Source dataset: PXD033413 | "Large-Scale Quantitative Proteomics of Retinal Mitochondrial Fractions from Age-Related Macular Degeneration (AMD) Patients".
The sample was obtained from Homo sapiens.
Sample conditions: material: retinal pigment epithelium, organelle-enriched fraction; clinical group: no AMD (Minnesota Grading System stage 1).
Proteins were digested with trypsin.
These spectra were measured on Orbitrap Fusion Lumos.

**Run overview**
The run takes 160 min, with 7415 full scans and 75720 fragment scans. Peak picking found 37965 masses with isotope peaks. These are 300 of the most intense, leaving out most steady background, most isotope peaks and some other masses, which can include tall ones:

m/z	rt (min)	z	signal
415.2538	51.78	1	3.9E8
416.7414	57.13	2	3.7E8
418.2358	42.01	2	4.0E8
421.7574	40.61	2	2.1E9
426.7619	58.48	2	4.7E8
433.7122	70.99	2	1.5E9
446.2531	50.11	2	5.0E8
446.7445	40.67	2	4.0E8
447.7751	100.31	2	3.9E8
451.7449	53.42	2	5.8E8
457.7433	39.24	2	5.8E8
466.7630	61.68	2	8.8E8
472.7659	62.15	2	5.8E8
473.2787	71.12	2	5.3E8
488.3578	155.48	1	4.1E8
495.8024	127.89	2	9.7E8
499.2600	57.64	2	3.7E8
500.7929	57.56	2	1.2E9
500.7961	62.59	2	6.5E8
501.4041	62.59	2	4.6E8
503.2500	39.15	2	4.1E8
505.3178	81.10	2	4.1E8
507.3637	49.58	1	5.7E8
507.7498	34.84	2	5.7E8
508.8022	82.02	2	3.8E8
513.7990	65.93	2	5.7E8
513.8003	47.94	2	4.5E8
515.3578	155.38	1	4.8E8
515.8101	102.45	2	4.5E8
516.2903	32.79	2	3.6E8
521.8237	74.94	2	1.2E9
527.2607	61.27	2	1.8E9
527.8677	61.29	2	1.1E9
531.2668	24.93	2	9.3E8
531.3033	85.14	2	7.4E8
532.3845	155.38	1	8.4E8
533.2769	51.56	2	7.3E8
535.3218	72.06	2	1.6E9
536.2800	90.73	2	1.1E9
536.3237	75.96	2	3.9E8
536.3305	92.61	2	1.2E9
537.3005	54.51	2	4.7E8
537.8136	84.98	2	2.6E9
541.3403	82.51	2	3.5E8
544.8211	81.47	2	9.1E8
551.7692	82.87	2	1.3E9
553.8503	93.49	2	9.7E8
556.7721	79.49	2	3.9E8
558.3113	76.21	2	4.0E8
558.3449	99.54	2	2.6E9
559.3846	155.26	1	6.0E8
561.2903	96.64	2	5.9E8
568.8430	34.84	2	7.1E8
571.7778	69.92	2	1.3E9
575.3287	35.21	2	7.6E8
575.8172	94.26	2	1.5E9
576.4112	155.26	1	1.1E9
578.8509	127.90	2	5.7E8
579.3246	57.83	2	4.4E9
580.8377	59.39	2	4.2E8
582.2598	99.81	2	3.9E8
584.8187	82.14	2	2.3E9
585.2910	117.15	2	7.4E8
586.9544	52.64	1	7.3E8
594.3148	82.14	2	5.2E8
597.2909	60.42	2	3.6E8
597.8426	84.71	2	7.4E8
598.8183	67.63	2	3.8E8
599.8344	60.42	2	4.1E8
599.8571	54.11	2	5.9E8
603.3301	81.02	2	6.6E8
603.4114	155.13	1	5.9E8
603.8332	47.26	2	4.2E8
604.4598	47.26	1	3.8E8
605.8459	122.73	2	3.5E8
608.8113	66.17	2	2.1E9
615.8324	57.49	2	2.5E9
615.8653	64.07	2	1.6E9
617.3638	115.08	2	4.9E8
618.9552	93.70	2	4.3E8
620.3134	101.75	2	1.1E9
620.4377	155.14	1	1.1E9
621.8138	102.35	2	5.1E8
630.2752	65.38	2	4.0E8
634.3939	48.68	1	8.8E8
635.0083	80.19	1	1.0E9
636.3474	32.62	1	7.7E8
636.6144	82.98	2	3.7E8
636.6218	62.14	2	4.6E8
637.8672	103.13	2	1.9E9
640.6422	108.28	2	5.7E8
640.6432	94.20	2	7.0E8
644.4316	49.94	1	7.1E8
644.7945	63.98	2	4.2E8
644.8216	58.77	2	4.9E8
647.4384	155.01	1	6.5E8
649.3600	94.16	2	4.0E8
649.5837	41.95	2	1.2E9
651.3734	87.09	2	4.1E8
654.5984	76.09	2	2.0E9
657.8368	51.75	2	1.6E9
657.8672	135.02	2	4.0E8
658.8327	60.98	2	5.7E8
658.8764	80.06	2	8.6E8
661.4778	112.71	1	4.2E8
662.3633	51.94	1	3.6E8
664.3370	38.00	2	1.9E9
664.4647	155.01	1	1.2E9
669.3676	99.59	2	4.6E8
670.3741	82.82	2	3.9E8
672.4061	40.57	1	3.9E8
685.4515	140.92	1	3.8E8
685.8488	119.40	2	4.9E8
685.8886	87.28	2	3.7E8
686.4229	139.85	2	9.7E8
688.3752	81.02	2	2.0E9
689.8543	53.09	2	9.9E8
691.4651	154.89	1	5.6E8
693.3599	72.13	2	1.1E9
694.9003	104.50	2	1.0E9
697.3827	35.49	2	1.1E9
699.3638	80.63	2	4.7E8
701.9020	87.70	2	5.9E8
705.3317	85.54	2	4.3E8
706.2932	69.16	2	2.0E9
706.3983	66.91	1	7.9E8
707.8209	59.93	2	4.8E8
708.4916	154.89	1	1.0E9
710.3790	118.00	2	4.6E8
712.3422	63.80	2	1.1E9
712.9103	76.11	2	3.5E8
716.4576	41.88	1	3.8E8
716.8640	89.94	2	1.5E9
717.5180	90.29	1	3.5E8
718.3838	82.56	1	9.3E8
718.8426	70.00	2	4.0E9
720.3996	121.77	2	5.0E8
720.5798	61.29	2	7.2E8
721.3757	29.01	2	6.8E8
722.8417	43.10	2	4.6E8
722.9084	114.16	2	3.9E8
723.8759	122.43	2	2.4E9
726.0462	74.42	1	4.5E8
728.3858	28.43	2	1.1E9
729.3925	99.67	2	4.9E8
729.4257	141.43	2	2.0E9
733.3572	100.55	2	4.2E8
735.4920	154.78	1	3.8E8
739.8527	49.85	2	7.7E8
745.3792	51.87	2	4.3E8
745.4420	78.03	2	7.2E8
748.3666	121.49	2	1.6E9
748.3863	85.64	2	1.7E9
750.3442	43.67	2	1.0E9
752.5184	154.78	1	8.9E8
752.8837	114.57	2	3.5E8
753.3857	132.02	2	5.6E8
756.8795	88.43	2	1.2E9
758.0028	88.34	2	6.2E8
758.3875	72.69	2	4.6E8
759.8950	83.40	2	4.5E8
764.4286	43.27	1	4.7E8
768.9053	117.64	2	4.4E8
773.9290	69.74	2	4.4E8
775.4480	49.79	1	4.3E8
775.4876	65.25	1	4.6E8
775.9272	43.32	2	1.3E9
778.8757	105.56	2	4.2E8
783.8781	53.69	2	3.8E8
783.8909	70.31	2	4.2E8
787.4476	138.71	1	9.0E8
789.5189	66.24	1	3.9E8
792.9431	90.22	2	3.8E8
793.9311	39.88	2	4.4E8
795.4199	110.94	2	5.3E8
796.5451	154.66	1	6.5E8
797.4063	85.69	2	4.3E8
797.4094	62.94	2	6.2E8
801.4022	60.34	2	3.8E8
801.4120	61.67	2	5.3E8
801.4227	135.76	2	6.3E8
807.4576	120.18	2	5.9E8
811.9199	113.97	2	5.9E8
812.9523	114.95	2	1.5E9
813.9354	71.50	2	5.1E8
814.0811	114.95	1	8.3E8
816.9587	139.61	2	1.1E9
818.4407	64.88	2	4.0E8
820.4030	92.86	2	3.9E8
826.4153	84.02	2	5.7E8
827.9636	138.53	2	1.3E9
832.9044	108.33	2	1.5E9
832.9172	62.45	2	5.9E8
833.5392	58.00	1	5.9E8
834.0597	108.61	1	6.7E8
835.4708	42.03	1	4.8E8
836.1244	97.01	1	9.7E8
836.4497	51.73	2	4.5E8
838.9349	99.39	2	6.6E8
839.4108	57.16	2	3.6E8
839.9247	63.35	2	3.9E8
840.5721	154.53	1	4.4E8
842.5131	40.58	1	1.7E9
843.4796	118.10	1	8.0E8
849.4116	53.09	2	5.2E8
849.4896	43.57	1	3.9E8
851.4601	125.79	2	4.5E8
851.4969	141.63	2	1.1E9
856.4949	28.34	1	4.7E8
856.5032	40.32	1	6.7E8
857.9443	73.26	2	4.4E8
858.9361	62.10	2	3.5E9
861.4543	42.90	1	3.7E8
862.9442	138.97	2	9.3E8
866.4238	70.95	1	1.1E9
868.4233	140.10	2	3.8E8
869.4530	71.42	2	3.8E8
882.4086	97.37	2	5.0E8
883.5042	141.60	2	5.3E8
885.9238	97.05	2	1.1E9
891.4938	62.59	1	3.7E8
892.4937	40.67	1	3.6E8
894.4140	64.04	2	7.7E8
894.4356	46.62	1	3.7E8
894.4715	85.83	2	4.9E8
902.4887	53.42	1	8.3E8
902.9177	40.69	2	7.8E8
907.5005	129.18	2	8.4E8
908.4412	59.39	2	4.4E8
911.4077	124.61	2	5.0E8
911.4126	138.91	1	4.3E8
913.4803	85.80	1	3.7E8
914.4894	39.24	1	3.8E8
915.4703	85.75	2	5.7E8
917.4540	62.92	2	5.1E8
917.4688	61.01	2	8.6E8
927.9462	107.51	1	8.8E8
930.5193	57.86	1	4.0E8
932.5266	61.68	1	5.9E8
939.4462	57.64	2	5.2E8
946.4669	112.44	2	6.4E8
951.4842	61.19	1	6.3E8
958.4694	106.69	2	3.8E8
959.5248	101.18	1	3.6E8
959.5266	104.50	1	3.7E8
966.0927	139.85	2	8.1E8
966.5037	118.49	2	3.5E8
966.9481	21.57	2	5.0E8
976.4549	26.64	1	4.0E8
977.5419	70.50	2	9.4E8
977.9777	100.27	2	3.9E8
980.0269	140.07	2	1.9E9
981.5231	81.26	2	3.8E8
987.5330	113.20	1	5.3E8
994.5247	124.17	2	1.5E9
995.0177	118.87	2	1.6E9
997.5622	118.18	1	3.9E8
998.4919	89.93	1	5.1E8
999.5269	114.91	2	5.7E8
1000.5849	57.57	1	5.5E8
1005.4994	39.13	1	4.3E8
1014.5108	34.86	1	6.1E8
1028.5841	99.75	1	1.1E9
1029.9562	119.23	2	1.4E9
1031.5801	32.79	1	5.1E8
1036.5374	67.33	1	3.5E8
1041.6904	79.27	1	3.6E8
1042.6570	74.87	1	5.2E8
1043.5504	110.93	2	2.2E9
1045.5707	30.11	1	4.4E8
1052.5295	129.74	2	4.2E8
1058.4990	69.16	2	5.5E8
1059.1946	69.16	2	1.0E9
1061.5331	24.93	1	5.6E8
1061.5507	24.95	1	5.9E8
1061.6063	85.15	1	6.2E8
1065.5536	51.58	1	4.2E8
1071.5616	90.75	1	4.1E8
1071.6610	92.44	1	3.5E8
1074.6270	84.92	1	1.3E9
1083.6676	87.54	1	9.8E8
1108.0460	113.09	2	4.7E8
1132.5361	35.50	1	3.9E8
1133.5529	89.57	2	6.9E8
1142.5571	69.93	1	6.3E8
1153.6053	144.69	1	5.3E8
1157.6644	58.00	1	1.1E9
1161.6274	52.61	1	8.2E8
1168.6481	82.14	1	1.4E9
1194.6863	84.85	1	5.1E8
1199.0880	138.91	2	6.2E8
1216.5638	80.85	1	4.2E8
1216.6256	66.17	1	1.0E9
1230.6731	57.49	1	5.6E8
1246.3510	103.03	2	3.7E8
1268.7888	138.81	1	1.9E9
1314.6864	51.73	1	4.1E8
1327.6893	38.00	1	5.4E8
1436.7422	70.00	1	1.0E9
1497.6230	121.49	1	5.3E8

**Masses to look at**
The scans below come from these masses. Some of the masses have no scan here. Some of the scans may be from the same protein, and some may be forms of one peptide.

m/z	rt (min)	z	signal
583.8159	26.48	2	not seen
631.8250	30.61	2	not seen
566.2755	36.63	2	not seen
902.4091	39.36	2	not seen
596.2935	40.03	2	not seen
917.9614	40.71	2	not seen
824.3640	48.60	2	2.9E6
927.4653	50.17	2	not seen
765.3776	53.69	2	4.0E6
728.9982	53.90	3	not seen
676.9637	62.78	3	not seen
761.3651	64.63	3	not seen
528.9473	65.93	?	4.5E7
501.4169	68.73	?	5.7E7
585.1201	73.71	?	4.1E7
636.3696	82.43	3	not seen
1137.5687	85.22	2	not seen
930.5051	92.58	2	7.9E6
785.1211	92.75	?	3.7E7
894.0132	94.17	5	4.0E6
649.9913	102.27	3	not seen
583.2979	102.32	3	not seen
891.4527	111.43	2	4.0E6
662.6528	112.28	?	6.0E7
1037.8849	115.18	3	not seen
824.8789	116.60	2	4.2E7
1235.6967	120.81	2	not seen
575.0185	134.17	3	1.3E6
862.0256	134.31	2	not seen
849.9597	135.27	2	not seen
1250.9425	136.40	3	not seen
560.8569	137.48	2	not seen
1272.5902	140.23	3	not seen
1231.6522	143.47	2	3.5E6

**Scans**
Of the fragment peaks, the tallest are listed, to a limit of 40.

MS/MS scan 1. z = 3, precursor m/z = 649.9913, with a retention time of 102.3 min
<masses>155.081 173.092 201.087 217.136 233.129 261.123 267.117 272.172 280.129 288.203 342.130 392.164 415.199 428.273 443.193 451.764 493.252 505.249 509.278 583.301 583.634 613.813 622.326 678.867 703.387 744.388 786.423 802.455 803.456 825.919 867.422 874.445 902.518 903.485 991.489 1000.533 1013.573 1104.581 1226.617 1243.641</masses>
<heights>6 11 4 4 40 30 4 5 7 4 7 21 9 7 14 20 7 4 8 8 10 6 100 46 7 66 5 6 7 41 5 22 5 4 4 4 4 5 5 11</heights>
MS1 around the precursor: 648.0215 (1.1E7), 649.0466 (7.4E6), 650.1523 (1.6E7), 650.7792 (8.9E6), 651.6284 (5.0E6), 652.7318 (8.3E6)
Peptide: EAPYMLPEDVFVERPR
Match confidence: almost certain
Source protein: Protein EFR3 homolog B (EFR3B, Q9Y2G0)
Fragment annotation:
173.092,a2
201.087,b2
233.129,internal PY-28
261.123,internal PY
272.172,y2
280.129,b3-18
342.130,internal PED
392.164,internal PYM
428.273,y3
443.193,b4-18
451.764,y7^2
505.249,internal PYML
509.278,y8^2
583.301,y14^3
583.634,y14^3 13C
613.813,y10-17^2
622.326,y10^2
678.867,y11^2
744.388,y12^2
786.423,y6-17
803.456,y6
825.919,y13^2
874.445,y14^2
902.518,y7
1226.617,y10-17
1243.641,y10

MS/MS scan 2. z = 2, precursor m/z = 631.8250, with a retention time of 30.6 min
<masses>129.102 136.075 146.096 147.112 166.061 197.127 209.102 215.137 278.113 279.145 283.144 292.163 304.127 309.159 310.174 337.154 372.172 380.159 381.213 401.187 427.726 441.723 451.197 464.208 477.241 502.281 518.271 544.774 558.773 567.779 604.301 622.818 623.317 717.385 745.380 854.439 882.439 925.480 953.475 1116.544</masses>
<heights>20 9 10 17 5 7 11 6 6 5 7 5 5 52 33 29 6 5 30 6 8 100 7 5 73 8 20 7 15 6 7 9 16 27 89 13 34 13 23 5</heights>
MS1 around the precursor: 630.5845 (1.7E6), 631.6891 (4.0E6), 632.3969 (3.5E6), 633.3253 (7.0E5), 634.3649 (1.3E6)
Peptide: RC(+57.02)FPAIHAYK
Match confidence: almost certain
Source protein: Choline transporter-like protein 2 (SLC44A2, Q8IWA5)
Fragment annotation:
129.102,y1-18
136.075,imm Y
147.112,y1
209.102,internal HA
292.163,y2-18
310.174,y2
381.213,y3
441.723,b7^2
464.208,b3
477.241,b8^2
518.271,y4
558.773,b9^2
622.818,precursor-18^2
623.317,precursor-17^2
717.385,a6
745.380,b6
854.439,a7
882.439,b7
925.480,a8
953.475,b8
1116.544,b9

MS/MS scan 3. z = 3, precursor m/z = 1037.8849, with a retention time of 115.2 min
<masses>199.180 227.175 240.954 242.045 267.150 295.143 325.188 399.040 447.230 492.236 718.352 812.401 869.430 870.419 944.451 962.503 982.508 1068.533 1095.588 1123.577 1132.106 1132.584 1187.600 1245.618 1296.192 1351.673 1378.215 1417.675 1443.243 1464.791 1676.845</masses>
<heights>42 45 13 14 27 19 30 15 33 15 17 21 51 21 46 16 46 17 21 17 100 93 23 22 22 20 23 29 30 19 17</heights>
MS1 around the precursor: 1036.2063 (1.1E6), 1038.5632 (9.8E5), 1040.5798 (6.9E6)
Peptide: IIMYSIQPQHSHLVIQQLLGHLDANSR
Match confidence: highly likely
Source protein: Protein EFR3 homolog B (EFR3B, Q9Y2G0)
Fragment annotation:
199.180,a2
227.175,b2
447.230,y4
812.401,y7
869.430,y8
962.503,y25^3
982.508,y9
1095.588,y10
1132.106,y20^2
1296.192,y23^2
1443.243,y25^2
1464.791,y13

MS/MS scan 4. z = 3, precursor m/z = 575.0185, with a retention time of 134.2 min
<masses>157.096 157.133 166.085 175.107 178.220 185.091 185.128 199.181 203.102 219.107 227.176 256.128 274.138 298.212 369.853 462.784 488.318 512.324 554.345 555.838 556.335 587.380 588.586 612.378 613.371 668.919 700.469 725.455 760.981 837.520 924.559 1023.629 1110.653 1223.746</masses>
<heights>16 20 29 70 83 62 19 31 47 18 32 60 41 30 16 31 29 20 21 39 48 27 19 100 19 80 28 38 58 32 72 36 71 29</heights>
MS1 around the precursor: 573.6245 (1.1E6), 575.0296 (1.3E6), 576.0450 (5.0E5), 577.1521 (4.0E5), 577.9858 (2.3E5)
Peptide: TTALLLSVSHLVLVTR
Match confidence: almost certain
Source protein: Transmembrane protein 98 (TMEM98, Q9Y2Y6)
Fragment annotation:
157.133,internal AL-28
175.107,a2
185.091,b2-18
185.128,internal AL
199.181,internal LL-28
203.102,b2
227.176,internal LL
256.128,b3-18
274.138,b3
298.212,internal ALL
462.784,y8^2
488.318,y4
512.324,y9^2
555.838,y10^2
556.335,y10^2 13C
587.380,y5
612.378,y11^2
668.919,y12^2
700.469,y6
725.455,y13^2
760.981,y14^2
837.520,y7
924.559,y8
1023.629,y9
1110.653,y10
1223.746,y11

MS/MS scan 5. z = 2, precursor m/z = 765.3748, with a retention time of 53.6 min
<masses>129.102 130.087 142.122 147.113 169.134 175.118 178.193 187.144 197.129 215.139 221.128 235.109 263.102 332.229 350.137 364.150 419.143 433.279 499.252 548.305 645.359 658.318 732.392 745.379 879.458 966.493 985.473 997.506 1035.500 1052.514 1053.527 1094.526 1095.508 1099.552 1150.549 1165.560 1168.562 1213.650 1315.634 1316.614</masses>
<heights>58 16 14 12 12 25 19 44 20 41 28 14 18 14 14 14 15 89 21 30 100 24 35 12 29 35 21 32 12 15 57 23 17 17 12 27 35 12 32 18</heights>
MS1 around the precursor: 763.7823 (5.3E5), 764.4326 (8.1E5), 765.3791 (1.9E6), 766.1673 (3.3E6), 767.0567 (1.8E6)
Peptide: LTFDSSFSPN(+0.98)TGKK
Match confidence: almost certain
Source protein: Non-selective voltage-gated ion channel VDAC1 (VDAC1, P21796)
Fragment annotation:
129.102,y1-18
130.087,y1-17
147.113,y1
187.144,a2
197.129,b2-18
215.139,b2
235.109,internal SF
263.102,internal FD
332.229,y3
350.137,internal FDS
364.150,internal TFD
433.279,y4
499.252,internal PN(+0.98)TGK
548.305,y5
645.359,y6
658.318,y12^2
732.392,y7
879.458,y8
966.493,y9
1035.500,y10-18
1053.527,y10
1150.549,y11-18
1168.562,y11
1315.634,y12

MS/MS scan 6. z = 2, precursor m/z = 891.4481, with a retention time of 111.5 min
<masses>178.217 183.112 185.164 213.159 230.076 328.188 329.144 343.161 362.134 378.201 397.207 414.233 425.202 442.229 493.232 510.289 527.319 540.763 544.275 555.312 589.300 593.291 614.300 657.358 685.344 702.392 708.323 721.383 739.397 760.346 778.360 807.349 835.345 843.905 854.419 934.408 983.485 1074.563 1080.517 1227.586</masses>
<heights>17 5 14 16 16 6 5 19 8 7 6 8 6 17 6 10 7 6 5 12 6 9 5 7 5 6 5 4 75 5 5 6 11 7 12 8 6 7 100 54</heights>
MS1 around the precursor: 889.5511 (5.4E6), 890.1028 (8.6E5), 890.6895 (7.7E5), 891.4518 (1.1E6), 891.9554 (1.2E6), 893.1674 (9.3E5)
Peptide: LVDNIFPEDPED(-18.01)GLVK
Match confidence: more likely than not
Could also be: LVDNIFPEDPE(-18.01)DGLVK, less likely
Source protein: Protein EFR3 homolog B (EFR3B, Q9Y2G0)
Fragment annotation for the leading candidate:
185.164,a2
213.159,b2
230.076,internal DN
328.188,b3
329.144,internal VDN
343.161,internal DNI
414.233,a4
425.202,b4-17
442.229,b4
527.319,a5
540.763,y10^2
555.312,b5
593.291,internal PED(-18.01)GLV
614.300,y11^2
721.383,y7-18
739.397,y7
854.419,y8
1080.517,y10
1227.586,y11

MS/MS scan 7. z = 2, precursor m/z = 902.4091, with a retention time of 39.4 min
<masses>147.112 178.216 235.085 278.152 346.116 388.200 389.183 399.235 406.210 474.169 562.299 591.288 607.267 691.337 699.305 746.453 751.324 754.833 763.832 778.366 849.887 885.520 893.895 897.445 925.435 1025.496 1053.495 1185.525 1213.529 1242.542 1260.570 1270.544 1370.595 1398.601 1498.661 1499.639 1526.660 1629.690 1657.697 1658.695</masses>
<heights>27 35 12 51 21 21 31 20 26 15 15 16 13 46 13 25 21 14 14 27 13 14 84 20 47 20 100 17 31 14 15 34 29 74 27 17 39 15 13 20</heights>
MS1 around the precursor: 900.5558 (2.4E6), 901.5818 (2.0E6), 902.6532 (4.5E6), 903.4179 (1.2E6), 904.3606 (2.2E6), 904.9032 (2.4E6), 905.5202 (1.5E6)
Peptide: RLEYESFQC(+57.02)GQQMK
Match confidence: almost certain
Source protein: Protein GOLM2 (GOLM2, Q6P4E1)
Fragment annotation:
147.112,y1
278.152,y2
346.116,internal QC(+57.02)G
388.200,y3-18
389.183,y3-17
399.235,b3
406.210,y3
562.299,b4
591.288,y5
607.267,b9^2
691.337,b5
751.324,y6
754.833,b12-18^2
763.832,b12^2
778.366,b6
893.895,precursor-17^2
897.445,a7
925.435,b7
1025.496,a8
1053.495,b8
1185.525,a9
1213.529,b9
1242.542,a10
1270.544,b10
1398.601,b11
1498.661,a12
1526.660,b12
1629.690,y13-18
1657.697,b13
1658.695,b13 13C

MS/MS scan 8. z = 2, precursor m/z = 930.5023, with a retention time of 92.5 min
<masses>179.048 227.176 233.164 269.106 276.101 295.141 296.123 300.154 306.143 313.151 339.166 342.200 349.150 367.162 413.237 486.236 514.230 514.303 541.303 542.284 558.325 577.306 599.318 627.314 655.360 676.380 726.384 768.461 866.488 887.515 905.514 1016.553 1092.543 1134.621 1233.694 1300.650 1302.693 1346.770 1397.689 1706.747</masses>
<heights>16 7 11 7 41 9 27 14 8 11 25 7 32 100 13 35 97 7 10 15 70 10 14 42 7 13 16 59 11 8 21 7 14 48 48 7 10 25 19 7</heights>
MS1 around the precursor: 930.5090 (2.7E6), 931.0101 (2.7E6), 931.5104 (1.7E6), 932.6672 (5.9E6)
Peptide: (-17.03)-QPSAFIVTQHPLPNTVK
Match confidence: almost certain
Source protein: Receptor-type tyrosine-protein phosphatase mu (PTPRM, P28827)
Fragment annotation:
295.141,internal PNT-18
296.123,b3
306.143,internal SAF
313.151,internal PNT
339.166,a4
349.150,b4-18
367.162,b4
486.236,a5
514.230,b5
541.303,y5-17
558.325,y5
599.318,a6
627.314,b6
726.384,b7
768.461,y7
866.488,y16-17^2
887.515,y8-18
905.514,y8
1016.553,y9-17
1092.543,b10
1134.621,y10
1233.694,y11
1302.693,b12
1346.770,y12

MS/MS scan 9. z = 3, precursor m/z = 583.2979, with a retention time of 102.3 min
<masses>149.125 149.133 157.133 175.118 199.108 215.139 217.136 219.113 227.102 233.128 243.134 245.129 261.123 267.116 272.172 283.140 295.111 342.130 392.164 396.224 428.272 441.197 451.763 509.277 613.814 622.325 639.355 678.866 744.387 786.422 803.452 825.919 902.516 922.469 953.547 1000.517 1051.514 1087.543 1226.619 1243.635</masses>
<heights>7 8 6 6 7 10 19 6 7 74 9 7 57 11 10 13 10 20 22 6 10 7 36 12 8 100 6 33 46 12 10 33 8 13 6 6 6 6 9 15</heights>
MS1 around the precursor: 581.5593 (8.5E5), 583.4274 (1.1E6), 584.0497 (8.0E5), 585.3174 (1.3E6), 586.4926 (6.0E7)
Compared with scan 1, this peptide measures about 200.08 Da lighter. The peaks in common include that scan's y7, y7^2, y8^2, y10, y10^2, y11^2, y12^2 and y13^2.
Peptide: PYMLPEDVFVERPR
Match confidence: almost certain
Source protein: Protein EFR3 homolog B (EFR3B, Q9Y2G0)
Fragment annotation:
175.118,y1
199.108,internal PE-28
217.136,internal ML-28
227.102,internal PE
233.128,a2
245.129,internal ML
261.123,b2
267.116,internal YM-28
272.172,y2
295.111,internal YM
342.130,internal PED
392.164,b3
428.272,y3
441.197,internal PEDV
451.763,y7^2
509.277,y8^2
613.814,y10-17^2
622.325,y10^2
639.355,y5-17
678.866,y11^2
744.387,y12^2
786.422,y6-17
803.452,y6
825.919,y13^2
902.516,y7
1000.517,y8-17
1226.619,y10-17
1243.635,y10

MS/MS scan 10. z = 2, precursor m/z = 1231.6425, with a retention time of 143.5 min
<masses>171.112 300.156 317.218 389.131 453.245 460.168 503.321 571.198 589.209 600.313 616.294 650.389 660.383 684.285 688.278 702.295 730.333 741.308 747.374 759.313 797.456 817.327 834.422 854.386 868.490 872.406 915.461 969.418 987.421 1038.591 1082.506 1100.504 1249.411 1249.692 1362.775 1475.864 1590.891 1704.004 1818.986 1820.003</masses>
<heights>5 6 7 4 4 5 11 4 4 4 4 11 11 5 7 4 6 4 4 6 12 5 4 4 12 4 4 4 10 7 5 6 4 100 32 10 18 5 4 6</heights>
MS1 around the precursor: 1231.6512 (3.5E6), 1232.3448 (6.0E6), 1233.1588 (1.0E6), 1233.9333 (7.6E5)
Peptide: GIEAGSEDIDILPNGLAFFSVGLK
Match confidence: almost certain
Source protein: Serum paraoxonase/arylesterase 2 (PON2, Q15165)
Fragment annotation:
171.112,b2
300.156,b3
317.218,y3
389.131,internal GSED
453.245,internal PNGLA
503.321,y5
600.313,internal PNGLAF
650.389,y6
741.308,b8-18
759.313,b8
797.456,y7
854.386,b9-18
868.490,y8
872.406,b9
969.418,b10-18
987.421,b10
1038.591,y10
1082.506,b11-18
1100.504,b11
1249.692,y12
1362.775,y13
1475.864,y14
1590.891,y15
1704.004,y16
1818.986,y17
1820.003,y17 13C

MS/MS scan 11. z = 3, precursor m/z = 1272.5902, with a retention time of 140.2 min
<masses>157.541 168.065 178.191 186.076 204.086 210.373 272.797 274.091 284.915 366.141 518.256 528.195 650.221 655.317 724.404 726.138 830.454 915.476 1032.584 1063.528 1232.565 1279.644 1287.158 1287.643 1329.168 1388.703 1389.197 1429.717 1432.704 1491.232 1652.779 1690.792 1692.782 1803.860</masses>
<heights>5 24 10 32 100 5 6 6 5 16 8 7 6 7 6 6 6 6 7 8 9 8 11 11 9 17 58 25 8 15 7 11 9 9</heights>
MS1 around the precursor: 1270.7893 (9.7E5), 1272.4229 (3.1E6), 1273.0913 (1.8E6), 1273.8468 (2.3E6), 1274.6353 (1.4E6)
Peptide: VTQNLTLIEESLTSEFIHDIDR, glycosylated (about 1241 Da of glycan, composition uncertain), taking the precursor as the M+1 isotope peak
Match confidence: highly likely
Source protein: Pigment epithelium-derived factor (SERPINF1, P36955)
Fragment annotation:
168.065,HexNAc-2H2O oxonium
186.076,HexNAc-H2O oxonium
204.086,HexNAc oxonium
366.141,HexHexNAc oxonium
518.256,y4
528.195,Hex2HexNAc oxonium
655.317,y5
915.476,y7
1287.158,Y0^2
1388.703,Y1^2
1432.704,y12
1690.792,y14
1803.860,y15

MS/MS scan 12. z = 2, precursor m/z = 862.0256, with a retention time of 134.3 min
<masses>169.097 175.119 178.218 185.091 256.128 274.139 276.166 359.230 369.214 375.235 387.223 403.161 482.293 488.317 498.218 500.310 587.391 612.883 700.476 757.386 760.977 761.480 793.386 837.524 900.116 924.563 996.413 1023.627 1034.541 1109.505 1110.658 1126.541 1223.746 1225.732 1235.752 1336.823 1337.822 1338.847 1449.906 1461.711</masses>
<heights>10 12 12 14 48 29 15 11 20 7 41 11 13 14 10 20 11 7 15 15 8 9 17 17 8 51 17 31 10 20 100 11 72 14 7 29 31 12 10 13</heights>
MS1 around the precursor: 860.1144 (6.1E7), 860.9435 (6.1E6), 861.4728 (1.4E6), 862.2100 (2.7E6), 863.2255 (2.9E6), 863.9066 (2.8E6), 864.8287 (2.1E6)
Same neutral mass as scan 4, in a different charge state and at about the same time. Recurring here: scan 4's y5, y6, y7, y8, y9, y10, y11 and y14^2.
Peptide: TTALLLSVSHLVLVTR
Match confidence: almost certain
Source protein: Transmembrane protein 98 (TMEM98, Q9Y2Y6)
Fragment annotation:
175.119,y1
185.091,b2-18
256.128,b3-18
274.139,b3
276.166,y2
359.230,a4
369.214,b4-18
375.235,y3
387.223,b4
482.293,b5-18
488.317,y4
500.310,b5
587.391,y5
700.476,y6
760.977,y14^2
761.480,y14^2 13C
837.524,y7
924.563,y8
1023.627,y9
1110.658,y10
1223.746,y11
1235.752,b12
1336.823,y12
1337.822,y12 13C
1449.906,y13

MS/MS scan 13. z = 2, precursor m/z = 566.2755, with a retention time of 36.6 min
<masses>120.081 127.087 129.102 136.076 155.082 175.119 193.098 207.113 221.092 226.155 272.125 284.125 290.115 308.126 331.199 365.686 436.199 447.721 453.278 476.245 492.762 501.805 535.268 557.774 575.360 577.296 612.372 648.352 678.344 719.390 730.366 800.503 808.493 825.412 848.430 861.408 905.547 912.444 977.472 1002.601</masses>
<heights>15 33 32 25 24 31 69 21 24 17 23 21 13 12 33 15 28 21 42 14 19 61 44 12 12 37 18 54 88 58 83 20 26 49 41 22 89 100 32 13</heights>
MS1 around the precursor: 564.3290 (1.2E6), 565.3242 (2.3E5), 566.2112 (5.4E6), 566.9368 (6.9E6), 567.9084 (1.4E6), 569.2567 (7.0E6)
Peptide: GPEEALVTC(+57.02)R
Match confidence: almost certain
Source protein: Tetratricopeptide repeat protein 7A (TTC7A, Q9ULT0)
Fragment annotation:
127.087,a2
155.082,b2
175.119,y1
284.125,b3
436.199,y3
535.268,y4
648.352,y5
678.344,b7-18
719.390,y6
848.430,y7
977.472,y8
Likely co-fragmented peptide: KPPPVPALPSK [z=2] - b2 226.155, y3 331.199, y6 612.372, b8 800.503, y8 808.493, y9 905.547, y10 1002.601

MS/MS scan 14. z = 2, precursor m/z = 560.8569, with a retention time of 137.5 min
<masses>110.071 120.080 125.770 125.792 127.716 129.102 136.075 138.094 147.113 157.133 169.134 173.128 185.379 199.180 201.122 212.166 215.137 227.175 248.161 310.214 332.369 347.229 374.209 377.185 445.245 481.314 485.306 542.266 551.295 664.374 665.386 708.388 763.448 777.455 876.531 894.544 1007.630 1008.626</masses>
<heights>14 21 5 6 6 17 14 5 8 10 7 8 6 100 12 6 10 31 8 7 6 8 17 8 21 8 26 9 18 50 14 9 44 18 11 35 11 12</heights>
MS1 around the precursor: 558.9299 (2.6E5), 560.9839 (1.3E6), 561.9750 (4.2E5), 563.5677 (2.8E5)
Peptide: unidentified

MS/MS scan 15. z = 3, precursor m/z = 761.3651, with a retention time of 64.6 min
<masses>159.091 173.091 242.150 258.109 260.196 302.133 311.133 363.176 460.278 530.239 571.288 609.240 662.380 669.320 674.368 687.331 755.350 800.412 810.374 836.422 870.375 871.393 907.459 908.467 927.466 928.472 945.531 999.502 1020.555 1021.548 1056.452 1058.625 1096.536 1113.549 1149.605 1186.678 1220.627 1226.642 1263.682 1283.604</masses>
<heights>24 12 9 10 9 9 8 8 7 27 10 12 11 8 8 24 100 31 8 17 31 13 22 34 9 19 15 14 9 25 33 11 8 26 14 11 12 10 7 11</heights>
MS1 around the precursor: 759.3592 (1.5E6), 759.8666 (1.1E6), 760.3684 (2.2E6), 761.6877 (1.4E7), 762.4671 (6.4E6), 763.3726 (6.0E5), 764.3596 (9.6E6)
Peptide: KTVNDELQANIWDPQHMDK
Match confidence: almost certain
Source protein: Protein EFR3 homolog B (EFR3B, Q9Y2G0)
Fragment annotation:
159.091,imm W
242.150,internal LQ
363.176,internal PQH
530.239,y4
609.240,internal PQHMD
669.320,b6-18
687.331,b6
755.350,y6
800.412,b7
870.375,y7
928.472,b8
999.502,b9
1056.452,y8
1096.536,b10-17
1113.549,b10
1226.642,b11
Likely co-fragmented peptide: KAHQLWLSVEALK [z=2] - y2 260.196, y4 460.278, y9 1058.625, y10 1186.678, b11 1263.682

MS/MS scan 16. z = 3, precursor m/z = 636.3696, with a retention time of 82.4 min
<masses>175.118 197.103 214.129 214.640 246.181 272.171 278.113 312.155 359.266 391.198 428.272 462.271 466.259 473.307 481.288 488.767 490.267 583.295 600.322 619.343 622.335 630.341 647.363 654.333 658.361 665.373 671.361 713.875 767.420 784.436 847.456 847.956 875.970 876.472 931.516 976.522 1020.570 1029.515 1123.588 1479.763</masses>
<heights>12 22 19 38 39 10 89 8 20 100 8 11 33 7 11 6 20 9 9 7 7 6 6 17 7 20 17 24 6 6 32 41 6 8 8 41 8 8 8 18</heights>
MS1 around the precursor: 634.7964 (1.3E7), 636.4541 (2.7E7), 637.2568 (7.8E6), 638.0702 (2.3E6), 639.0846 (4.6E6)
Peptide: unknown
Some peaks fit a peptide that may have been co-isolated: GRPGLPSPVDFLAGDRPR [z=3] - y1 175.118, b2 214.129, y2 272.171, y3 428.272, b5 481.288, y5 600.322, b7 665.373, y6 671.361, y8 931.516, b10 976.522, b11 1123.588, b15 1479.763

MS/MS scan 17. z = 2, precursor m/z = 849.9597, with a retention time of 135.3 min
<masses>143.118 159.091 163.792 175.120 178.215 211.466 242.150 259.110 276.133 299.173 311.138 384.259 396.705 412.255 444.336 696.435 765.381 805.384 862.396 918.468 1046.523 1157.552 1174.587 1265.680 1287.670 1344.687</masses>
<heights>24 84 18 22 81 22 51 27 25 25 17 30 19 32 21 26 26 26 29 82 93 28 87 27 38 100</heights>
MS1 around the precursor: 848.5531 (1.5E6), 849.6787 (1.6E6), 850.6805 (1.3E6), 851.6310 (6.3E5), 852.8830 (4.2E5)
Peptide: LAGLGLQQLD(-18.01)EGLFSR
Match confidence: about even
Could also be: LAGLGLQQLDEGLFS(-18.01)R, less likely; LAGLGLQQLDE(-18.01)GLFSR, less likely
Source protein: Vasorin (VASN, Q6EMK4)
Fragment annotation for the leading candidate:
175.120,y1
242.150,b3
299.173,internal GLQ
384.259,a5
412.255,b5
805.384,y7
918.468,y8
1046.523,y9
1157.552,y10-17
1174.587,y10
1287.670,y11
1344.687,y12

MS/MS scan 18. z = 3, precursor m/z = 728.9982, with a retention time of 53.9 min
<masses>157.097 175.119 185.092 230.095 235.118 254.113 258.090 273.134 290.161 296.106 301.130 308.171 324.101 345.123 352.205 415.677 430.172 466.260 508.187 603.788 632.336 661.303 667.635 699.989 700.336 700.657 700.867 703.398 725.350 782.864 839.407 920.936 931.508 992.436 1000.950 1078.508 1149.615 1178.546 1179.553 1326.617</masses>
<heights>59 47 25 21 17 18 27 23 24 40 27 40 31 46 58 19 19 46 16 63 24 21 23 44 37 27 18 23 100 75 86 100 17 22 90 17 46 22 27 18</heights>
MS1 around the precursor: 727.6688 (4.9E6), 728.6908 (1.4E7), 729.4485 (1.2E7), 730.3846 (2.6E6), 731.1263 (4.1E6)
Peptide: SPC(+57.02)YIDKDC(+57.02)DLDIVC(+57.02)RR
Match confidence: almost certain
Source protein: Aldehyde dehydrogenase family 3 member A2 (ALDH3A2, P51648)
Fragment annotation:
157.097,a2
175.119,y1
185.092,b2
230.095,internal PC(+57.02)-28
258.090,internal PC(+57.02)
296.106,internal C(+57.02)Y-28
324.101,internal C(+57.02)Y
345.123,b3
352.205,y5^2
466.260,y7^2
508.187,b4
603.788,y9^2
661.303,y10^2
667.635,y15^3
699.989,y16^3
703.398,y5
725.350,y11^2
782.864,y12^2
839.407,y13^2
920.936,y14^2
931.508,y7
992.436,y15-17^2
1000.950,y15^2

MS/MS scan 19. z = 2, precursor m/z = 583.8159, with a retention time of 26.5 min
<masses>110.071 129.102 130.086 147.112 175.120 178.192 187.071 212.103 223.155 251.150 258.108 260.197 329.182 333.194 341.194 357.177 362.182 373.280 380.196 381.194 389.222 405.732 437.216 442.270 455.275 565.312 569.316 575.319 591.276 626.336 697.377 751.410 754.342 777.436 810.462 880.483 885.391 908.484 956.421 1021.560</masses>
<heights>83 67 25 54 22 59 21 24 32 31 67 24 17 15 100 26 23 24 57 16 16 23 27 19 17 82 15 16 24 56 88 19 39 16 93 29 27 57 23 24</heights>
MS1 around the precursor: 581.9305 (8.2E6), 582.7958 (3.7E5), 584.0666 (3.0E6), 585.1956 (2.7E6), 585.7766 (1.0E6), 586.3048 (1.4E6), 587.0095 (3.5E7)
Peptide: GEAVLAGHSVAR
Match confidence: almost certain
Source protein: Phospholipid-transporting ATPase ABCA7 (ABCA7, Q8IZY2)
Fragment annotation:
110.071,imm H
175.120,y1
187.071,b2
258.108,b3
329.182,a4
357.177,b4
405.732,y8^2
569.316,y5
626.336,y6
697.377,y7
810.462,y8

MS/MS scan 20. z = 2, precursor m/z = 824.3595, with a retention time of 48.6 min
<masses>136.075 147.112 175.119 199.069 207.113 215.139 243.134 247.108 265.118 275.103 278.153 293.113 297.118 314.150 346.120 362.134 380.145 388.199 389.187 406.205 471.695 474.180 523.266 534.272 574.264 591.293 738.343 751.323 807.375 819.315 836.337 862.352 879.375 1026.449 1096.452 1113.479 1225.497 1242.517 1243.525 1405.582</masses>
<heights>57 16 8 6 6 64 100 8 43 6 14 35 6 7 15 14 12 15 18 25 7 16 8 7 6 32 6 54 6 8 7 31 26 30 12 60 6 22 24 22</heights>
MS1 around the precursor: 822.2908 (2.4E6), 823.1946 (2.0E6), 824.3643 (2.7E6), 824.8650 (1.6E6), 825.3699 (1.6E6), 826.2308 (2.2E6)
Relative to scan 7, this peptide measures about 156.10 Da lighter. Recurring here: that scan's y1, y2, y5 and y6. Moved by the same mass: scan 7's b3 to 243.134 (b2 here), b11 to 1242.517 (b10 here).
Peptide: LEYESFQC(+57.02)GQQMK
Match confidence: almost certain
Source protein: Protein GOLM2 (GOLM2, Q6P4E1)
Fragment annotation:
136.075,imm Y
147.112,y1
215.139,a2
243.134,b2
265.118,internal EY-28
275.103,internal EY-18
278.153,y2
293.113,internal EY
346.120,internal QC(+57.02)G
362.134,internal YES-18
380.145,internal YES
388.199,y3-18
389.187,y3-17
534.272,y4
574.264,y5-17
591.293,y5
751.323,y6
862.352,y7-17
879.375,y7
1026.449,y8
1096.452,b9-18
1113.479,y9
1225.497,b10-17
1242.517,b10
1243.525,b10 13C
1405.582,y11

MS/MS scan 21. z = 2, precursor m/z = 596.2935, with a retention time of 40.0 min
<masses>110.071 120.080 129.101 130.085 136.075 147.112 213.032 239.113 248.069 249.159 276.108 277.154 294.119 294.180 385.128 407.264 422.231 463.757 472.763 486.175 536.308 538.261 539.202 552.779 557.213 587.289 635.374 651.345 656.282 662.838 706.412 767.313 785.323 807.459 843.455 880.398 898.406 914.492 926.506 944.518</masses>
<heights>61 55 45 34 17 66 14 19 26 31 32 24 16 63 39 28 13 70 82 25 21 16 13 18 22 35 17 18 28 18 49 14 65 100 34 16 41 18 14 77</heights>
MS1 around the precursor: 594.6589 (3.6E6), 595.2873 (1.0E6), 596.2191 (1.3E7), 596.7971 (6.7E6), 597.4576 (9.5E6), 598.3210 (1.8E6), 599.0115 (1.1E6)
Peptide: SC(+57.02)HTAVELFK
Match confidence: almost certain
Source protein: Protein sel-1 homolog 1 (SEL1L, Q9UBV2)
Fragment annotation:
110.071,imm H
120.080,imm F
129.101,y1-18
130.085,y1-17
147.112,y1
239.113,internal HT
248.069,b2
277.154,y2-17
294.180,y2
385.128,b3
407.264,y3
463.757,y8-18^2
472.763,y8^2
486.175,b4
536.308,y4
539.202,b5-18
552.779,y9^2
557.213,b5
587.289,precursor-18^2
635.374,y5
656.282,b6
706.412,y6
767.313,b7-18
785.323,b7
807.459,y7
880.398,b8-18
898.406,b8
926.506,y8-18
944.518,y8

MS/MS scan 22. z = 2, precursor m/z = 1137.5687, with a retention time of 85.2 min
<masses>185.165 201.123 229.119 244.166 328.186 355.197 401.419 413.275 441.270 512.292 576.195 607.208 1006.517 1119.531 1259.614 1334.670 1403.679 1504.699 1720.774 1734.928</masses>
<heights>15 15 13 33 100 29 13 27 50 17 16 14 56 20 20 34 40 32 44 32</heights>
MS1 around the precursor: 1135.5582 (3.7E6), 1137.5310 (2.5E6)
Peptide: IVDIIDTTGSGDVNTATEVEPK
Match confidence: highly likely
Source protein: Tripeptidyl-peptidase 2 (TPP2, P29144)
Fragment annotation:
185.165,a2
201.123,internal DI-28
229.119,internal DI
244.166,y2
328.186,b3
355.197,y3-18
413.275,a4
441.270,b4
1259.614,y12
1403.679,y14
1504.699,y15
1720.774,y17

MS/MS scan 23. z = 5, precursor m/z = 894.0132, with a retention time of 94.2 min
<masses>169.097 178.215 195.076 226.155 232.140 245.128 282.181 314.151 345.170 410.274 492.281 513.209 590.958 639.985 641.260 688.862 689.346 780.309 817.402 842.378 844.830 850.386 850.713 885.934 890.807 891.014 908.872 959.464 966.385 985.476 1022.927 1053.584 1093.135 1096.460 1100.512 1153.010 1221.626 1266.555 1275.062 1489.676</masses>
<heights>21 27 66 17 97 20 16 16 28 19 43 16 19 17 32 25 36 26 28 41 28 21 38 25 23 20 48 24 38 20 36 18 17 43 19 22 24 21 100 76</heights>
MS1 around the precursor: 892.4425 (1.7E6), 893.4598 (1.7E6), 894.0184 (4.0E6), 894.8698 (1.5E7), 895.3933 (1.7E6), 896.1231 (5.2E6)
Peptide: KPALTAIEGTAHGEPC(+57.02)HFPFLFLDKEYDEC(+57.02)TSDGREDGR
Match confidence: highly likely
Source protein: Protein sel-1 homolog 1 (SEL1L, Q9UBV2)
Fragment annotation:
169.097,internal PA
226.155,b2
232.140,y2
245.128,internal FP
282.181,internal PAL
345.170,y6^2
410.274,b4
590.958,b17^3
639.985,b18^3
641.260,y11^2
688.862,b14^2
780.309,y13^2
817.402,b16^2
844.830,y14^2
850.386,y21^3
850.713,y21^3 13C
885.934,b17^2
908.872,y15^2
959.464,b18^2
966.385,y16^2
1022.927,y17^2
1053.584,b11
1096.460,y18^2
1153.010,y19^2
1266.555,y21-17^2
1275.062,y21^2

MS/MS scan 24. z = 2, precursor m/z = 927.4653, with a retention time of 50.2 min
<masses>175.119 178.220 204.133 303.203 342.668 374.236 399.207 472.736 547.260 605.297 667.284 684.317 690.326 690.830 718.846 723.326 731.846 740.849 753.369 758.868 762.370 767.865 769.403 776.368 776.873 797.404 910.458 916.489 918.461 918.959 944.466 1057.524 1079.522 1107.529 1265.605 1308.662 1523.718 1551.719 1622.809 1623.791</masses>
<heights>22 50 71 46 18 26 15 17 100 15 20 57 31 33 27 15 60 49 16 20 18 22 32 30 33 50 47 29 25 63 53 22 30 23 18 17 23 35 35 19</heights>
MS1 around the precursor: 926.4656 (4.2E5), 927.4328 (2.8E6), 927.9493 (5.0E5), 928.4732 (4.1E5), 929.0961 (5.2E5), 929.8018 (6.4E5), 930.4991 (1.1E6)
Peptide: QRFDHIFYTGNTAVGK
Match confidence: almost certain
Source protein: Aldehyde dehydrogenase family 3 member A2 (ALDH3A2, P51648)
Fragment annotation:
204.133,y2
303.203,y3
374.236,y4
547.260,b4
667.284,b5-17
684.317,b5
690.326,b11^2
690.830,b11^2 13C
731.846,b12-18^2
740.849,b12^2
769.403,a6
776.368,b13^2
776.873,y14-17^2
797.404,b6
910.458,y9
918.461,precursor-18^2
918.959,precursor-17^2
944.466,b7
1057.524,y10
1107.529,b8
1265.605,b10
1551.719,b13

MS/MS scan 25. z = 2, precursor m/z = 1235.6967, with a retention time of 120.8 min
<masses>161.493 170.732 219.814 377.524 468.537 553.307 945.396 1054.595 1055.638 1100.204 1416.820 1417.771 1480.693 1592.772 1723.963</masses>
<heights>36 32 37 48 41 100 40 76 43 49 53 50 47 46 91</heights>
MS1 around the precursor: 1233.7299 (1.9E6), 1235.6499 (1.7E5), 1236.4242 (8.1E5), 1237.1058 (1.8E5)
Peptide: KGGAPAAPPPPPPPLAPPLIMENLK
Match confidence: about even
Source protein: Leiomodin-1 (LMOD1, P29536), if the peptide is right
Fragment annotation:
553.307,b7
1054.595,y9
1416.820,b16
1723.963,b19

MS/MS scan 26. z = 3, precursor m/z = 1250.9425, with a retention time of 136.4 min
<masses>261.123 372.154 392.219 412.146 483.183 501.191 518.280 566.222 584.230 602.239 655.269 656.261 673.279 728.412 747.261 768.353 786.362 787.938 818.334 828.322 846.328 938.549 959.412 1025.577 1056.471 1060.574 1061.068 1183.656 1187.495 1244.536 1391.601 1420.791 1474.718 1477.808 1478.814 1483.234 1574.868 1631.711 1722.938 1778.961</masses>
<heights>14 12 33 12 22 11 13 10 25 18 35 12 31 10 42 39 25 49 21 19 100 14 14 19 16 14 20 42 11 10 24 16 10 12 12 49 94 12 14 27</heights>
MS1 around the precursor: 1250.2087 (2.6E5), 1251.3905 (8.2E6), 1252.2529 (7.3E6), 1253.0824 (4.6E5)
Peptide: ATEGGGEALPSGSEC(+57.02)EVPLMGFPGPGLQSPLHAKPYI
Match confidence: highly likely
Source protein: Vasorin (VASN, Q6EMK4)
Fragment annotation:
261.123,internal PY
392.219,y3
584.230,b7-18
602.239,b7
655.269,b8-18
673.279,b8
728.412,y6
768.353,b9-18
786.362,b9
787.938,y15^2
938.549,y8
1025.577,y9
1060.574,y20^2
1061.068,y20^2 13C
1420.791,y13
1474.718,y28-17^2
1477.808,y14
1478.814,y14 13C
1483.234,y28^2
1574.868,y15
1778.961,y17

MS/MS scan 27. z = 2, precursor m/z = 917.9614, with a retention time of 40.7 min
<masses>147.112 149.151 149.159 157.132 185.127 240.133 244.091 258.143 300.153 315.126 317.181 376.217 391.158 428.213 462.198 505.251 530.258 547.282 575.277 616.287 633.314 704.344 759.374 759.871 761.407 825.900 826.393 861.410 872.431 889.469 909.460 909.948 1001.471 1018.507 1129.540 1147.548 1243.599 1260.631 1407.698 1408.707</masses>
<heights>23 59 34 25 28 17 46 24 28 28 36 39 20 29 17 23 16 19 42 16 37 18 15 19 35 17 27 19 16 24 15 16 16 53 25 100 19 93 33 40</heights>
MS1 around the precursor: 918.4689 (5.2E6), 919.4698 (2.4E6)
Peptide: LADQFLEEQKQETQK
Match confidence: almost certain
Source protein: Protein GOLM2 (GOLM2, Q6P4E1)
Fragment annotation:
147.112,y1
157.132,a2
185.127,b2
244.091,internal DQ
258.143,y2-17
300.153,b3
315.126,internal ADQ
376.217,y3
391.158,internal DQF
428.213,b4
462.198,internal ADQF
547.282,a5
575.277,b5
616.287,y5-17
633.314,y5
759.374,y12-18^2
759.871,y12-17^2
761.407,y6
825.900,y13^2
861.410,y14^2
872.431,y7-17
889.469,y7
1001.471,y8-17
1018.507,y8
1129.540,y9-18
1147.548,y9
1243.599,y10-17
1260.631,y10
1407.698,y11
1408.707,y11 13C

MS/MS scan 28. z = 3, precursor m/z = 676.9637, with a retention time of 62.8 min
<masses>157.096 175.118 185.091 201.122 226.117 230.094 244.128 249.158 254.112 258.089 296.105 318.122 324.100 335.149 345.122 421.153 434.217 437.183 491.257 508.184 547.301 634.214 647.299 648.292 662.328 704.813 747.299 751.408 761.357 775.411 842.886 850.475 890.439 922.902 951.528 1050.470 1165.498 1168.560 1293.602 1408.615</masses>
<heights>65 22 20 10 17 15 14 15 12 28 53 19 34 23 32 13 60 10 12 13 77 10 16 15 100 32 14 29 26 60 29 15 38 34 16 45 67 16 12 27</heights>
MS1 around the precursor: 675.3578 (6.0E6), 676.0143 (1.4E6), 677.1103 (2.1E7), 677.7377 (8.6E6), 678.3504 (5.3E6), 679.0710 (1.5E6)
Relative to scan 18, this peptide measures about 156.10 Da lighter. The peaks in common include that scan's b2, b3, b4 and y1. Shifted by that mass, divided by the ion's charge: that scan's y5 to 547.301 (y4 here), y7 to 775.411 (y6 here), y11^2 to 647.299 (y10^2 here), y12^2 to 704.813 (y11^2 here), y13^2 to 761.357 (y12^2 here).
Peptide: SPC(+57.02)YIDKDC(+57.02)DLDIVC(+57.02)R
Match confidence: almost certain
Source protein: Aldehyde dehydrogenase family 3 member A2 (ALDH3A2, P51648)
Fragment annotation:
157.096,a2
175.118,y1
185.091,b2
230.094,internal PC(+57.02)-28
244.128,internal DK
258.089,internal PC(+57.02)
296.105,internal C(+57.02)Y-28
318.122,y2-17
324.100,internal C(+57.02)Y
335.149,y2
345.122,b3
421.153,internal PC(+57.02)Y
434.217,y3
437.183,internal C(+57.02)YI
508.184,b4
547.301,y4
647.299,y10^2
662.328,y5
704.813,y11^2
761.357,y12^2
775.411,y6
842.886,y13^2
890.439,y7
922.902,y14^2
1050.470,y8
1165.498,y9
1293.602,y10
1408.615,y11

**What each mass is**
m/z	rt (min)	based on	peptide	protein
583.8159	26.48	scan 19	GEAVLAGHSVAR	ABCA7
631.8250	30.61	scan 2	RC(+57.02)FPAIHAYK	SLC44A2
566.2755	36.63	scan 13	GPEEALVTC(+57.02)R	TTC7A
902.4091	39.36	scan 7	RLEYESFQC(+57.02)GQQMK	GOLM2
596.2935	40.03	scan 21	SC(+57.02)HTAVELFK	SEL1L
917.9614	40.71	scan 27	LADQFLEEQKQETQK	GOLM2
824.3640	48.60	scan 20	LEYESFQC(+57.02)GQQMK	GOLM2
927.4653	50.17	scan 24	QRFDHIFYTGNTAVGK	ALDH3A2
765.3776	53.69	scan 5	LTFDSSFSPN(+0.98)TGKK	VDAC1
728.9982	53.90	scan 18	SPC(+57.02)YIDKDC(+57.02)DLDIVC(+57.02)RR	ALDH3A2
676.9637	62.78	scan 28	SPC(+57.02)YIDKDC(+57.02)DLDIVC(+57.02)R	ALDH3A2
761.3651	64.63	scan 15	KTVNDELQANIWDPQHMDK	EFR3B
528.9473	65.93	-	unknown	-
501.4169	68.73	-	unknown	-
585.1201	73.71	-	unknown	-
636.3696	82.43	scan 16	unknown	-
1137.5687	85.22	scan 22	IVDIIDTTGSGDVNTATEVEPK	TPP2
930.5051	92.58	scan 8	(-17.03)-QPSAFIVTQHPLPNTVK	PTPRM
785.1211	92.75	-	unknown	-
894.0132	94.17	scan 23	KPALTAIEGTAHGEPC(+57.02)HFPFLFLDKEYDEC(+57.02)TSDGREDGR	SEL1L
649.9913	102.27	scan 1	EAPYMLPEDVFVERPR	EFR3B
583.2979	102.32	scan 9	PYMLPEDVFVERPR	EFR3B
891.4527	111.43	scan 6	LVDNIFPEDPED(-18.01)GLVK (site uncertain)	EFR3B
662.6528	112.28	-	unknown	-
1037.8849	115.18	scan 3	IIMYSIQPQHSHLVIQQLLGHLDANSR	EFR3B
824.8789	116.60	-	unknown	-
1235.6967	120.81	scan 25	KGGAPAAPPPPPPPLAPPLIMENLK (uncertain)	LMOD1, if the peptide is right
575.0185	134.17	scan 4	TTALLLSVSHLVLVTR	TMEM98
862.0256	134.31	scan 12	TTALLLSVSHLVLVTR	TMEM98
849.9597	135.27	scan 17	LAGLGLQQLD(-18.01)EGLFSR (site uncertain)	VASN
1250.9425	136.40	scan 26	ATEGGGEALPSGSEC(+57.02)EVPLMGFPGPGLQSPLHAKPYI	VASN
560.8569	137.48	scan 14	unknown	-
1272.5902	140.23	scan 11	VTQNLTLIEESLTSEFIHDIDR carrying about 1241 Da of N-glycan of unsettled composition, taking the precursor as the M+1 isotope peak	SERPINF1
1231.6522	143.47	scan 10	GIEAGSEDIDILPNGLAFFSVGLK	PON2

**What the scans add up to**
- Scans 1, 3, 6, 9 and 15: 5 peptides of Protein EFR3 homolog B (EFR3B, Q9Y2G0). These scans cover residues 18-33, 177-195, 277-303 and 626-641 of its 817 residues.
- Scans 7, 20 and 27: 3 peptides of Protein GOLM2 (GOLM2, Q6P4E1). These scans cover residues 157-170 and 183-197 of its 436 residues.
- Scans 17 and 26: 2 peptides of Vasorin (VASN, Q6EMK4). These scans cover residues 199-214 and 637-673 of its 673 residues.
- Scans 18, 24 and 28: 3 peptides of Aldehyde dehydrogenase family 3 member A2 (ALDH3A2, P51648). These scans cover residues 176-191 and 212-228 of its 485 residues.
- Scans 21 and 23: 2 peptides of Protein sel-1 homolog 1 (SEL1L, Q9UBV2). These scans cover residues 112-150 and 538-547 of its 794 residues.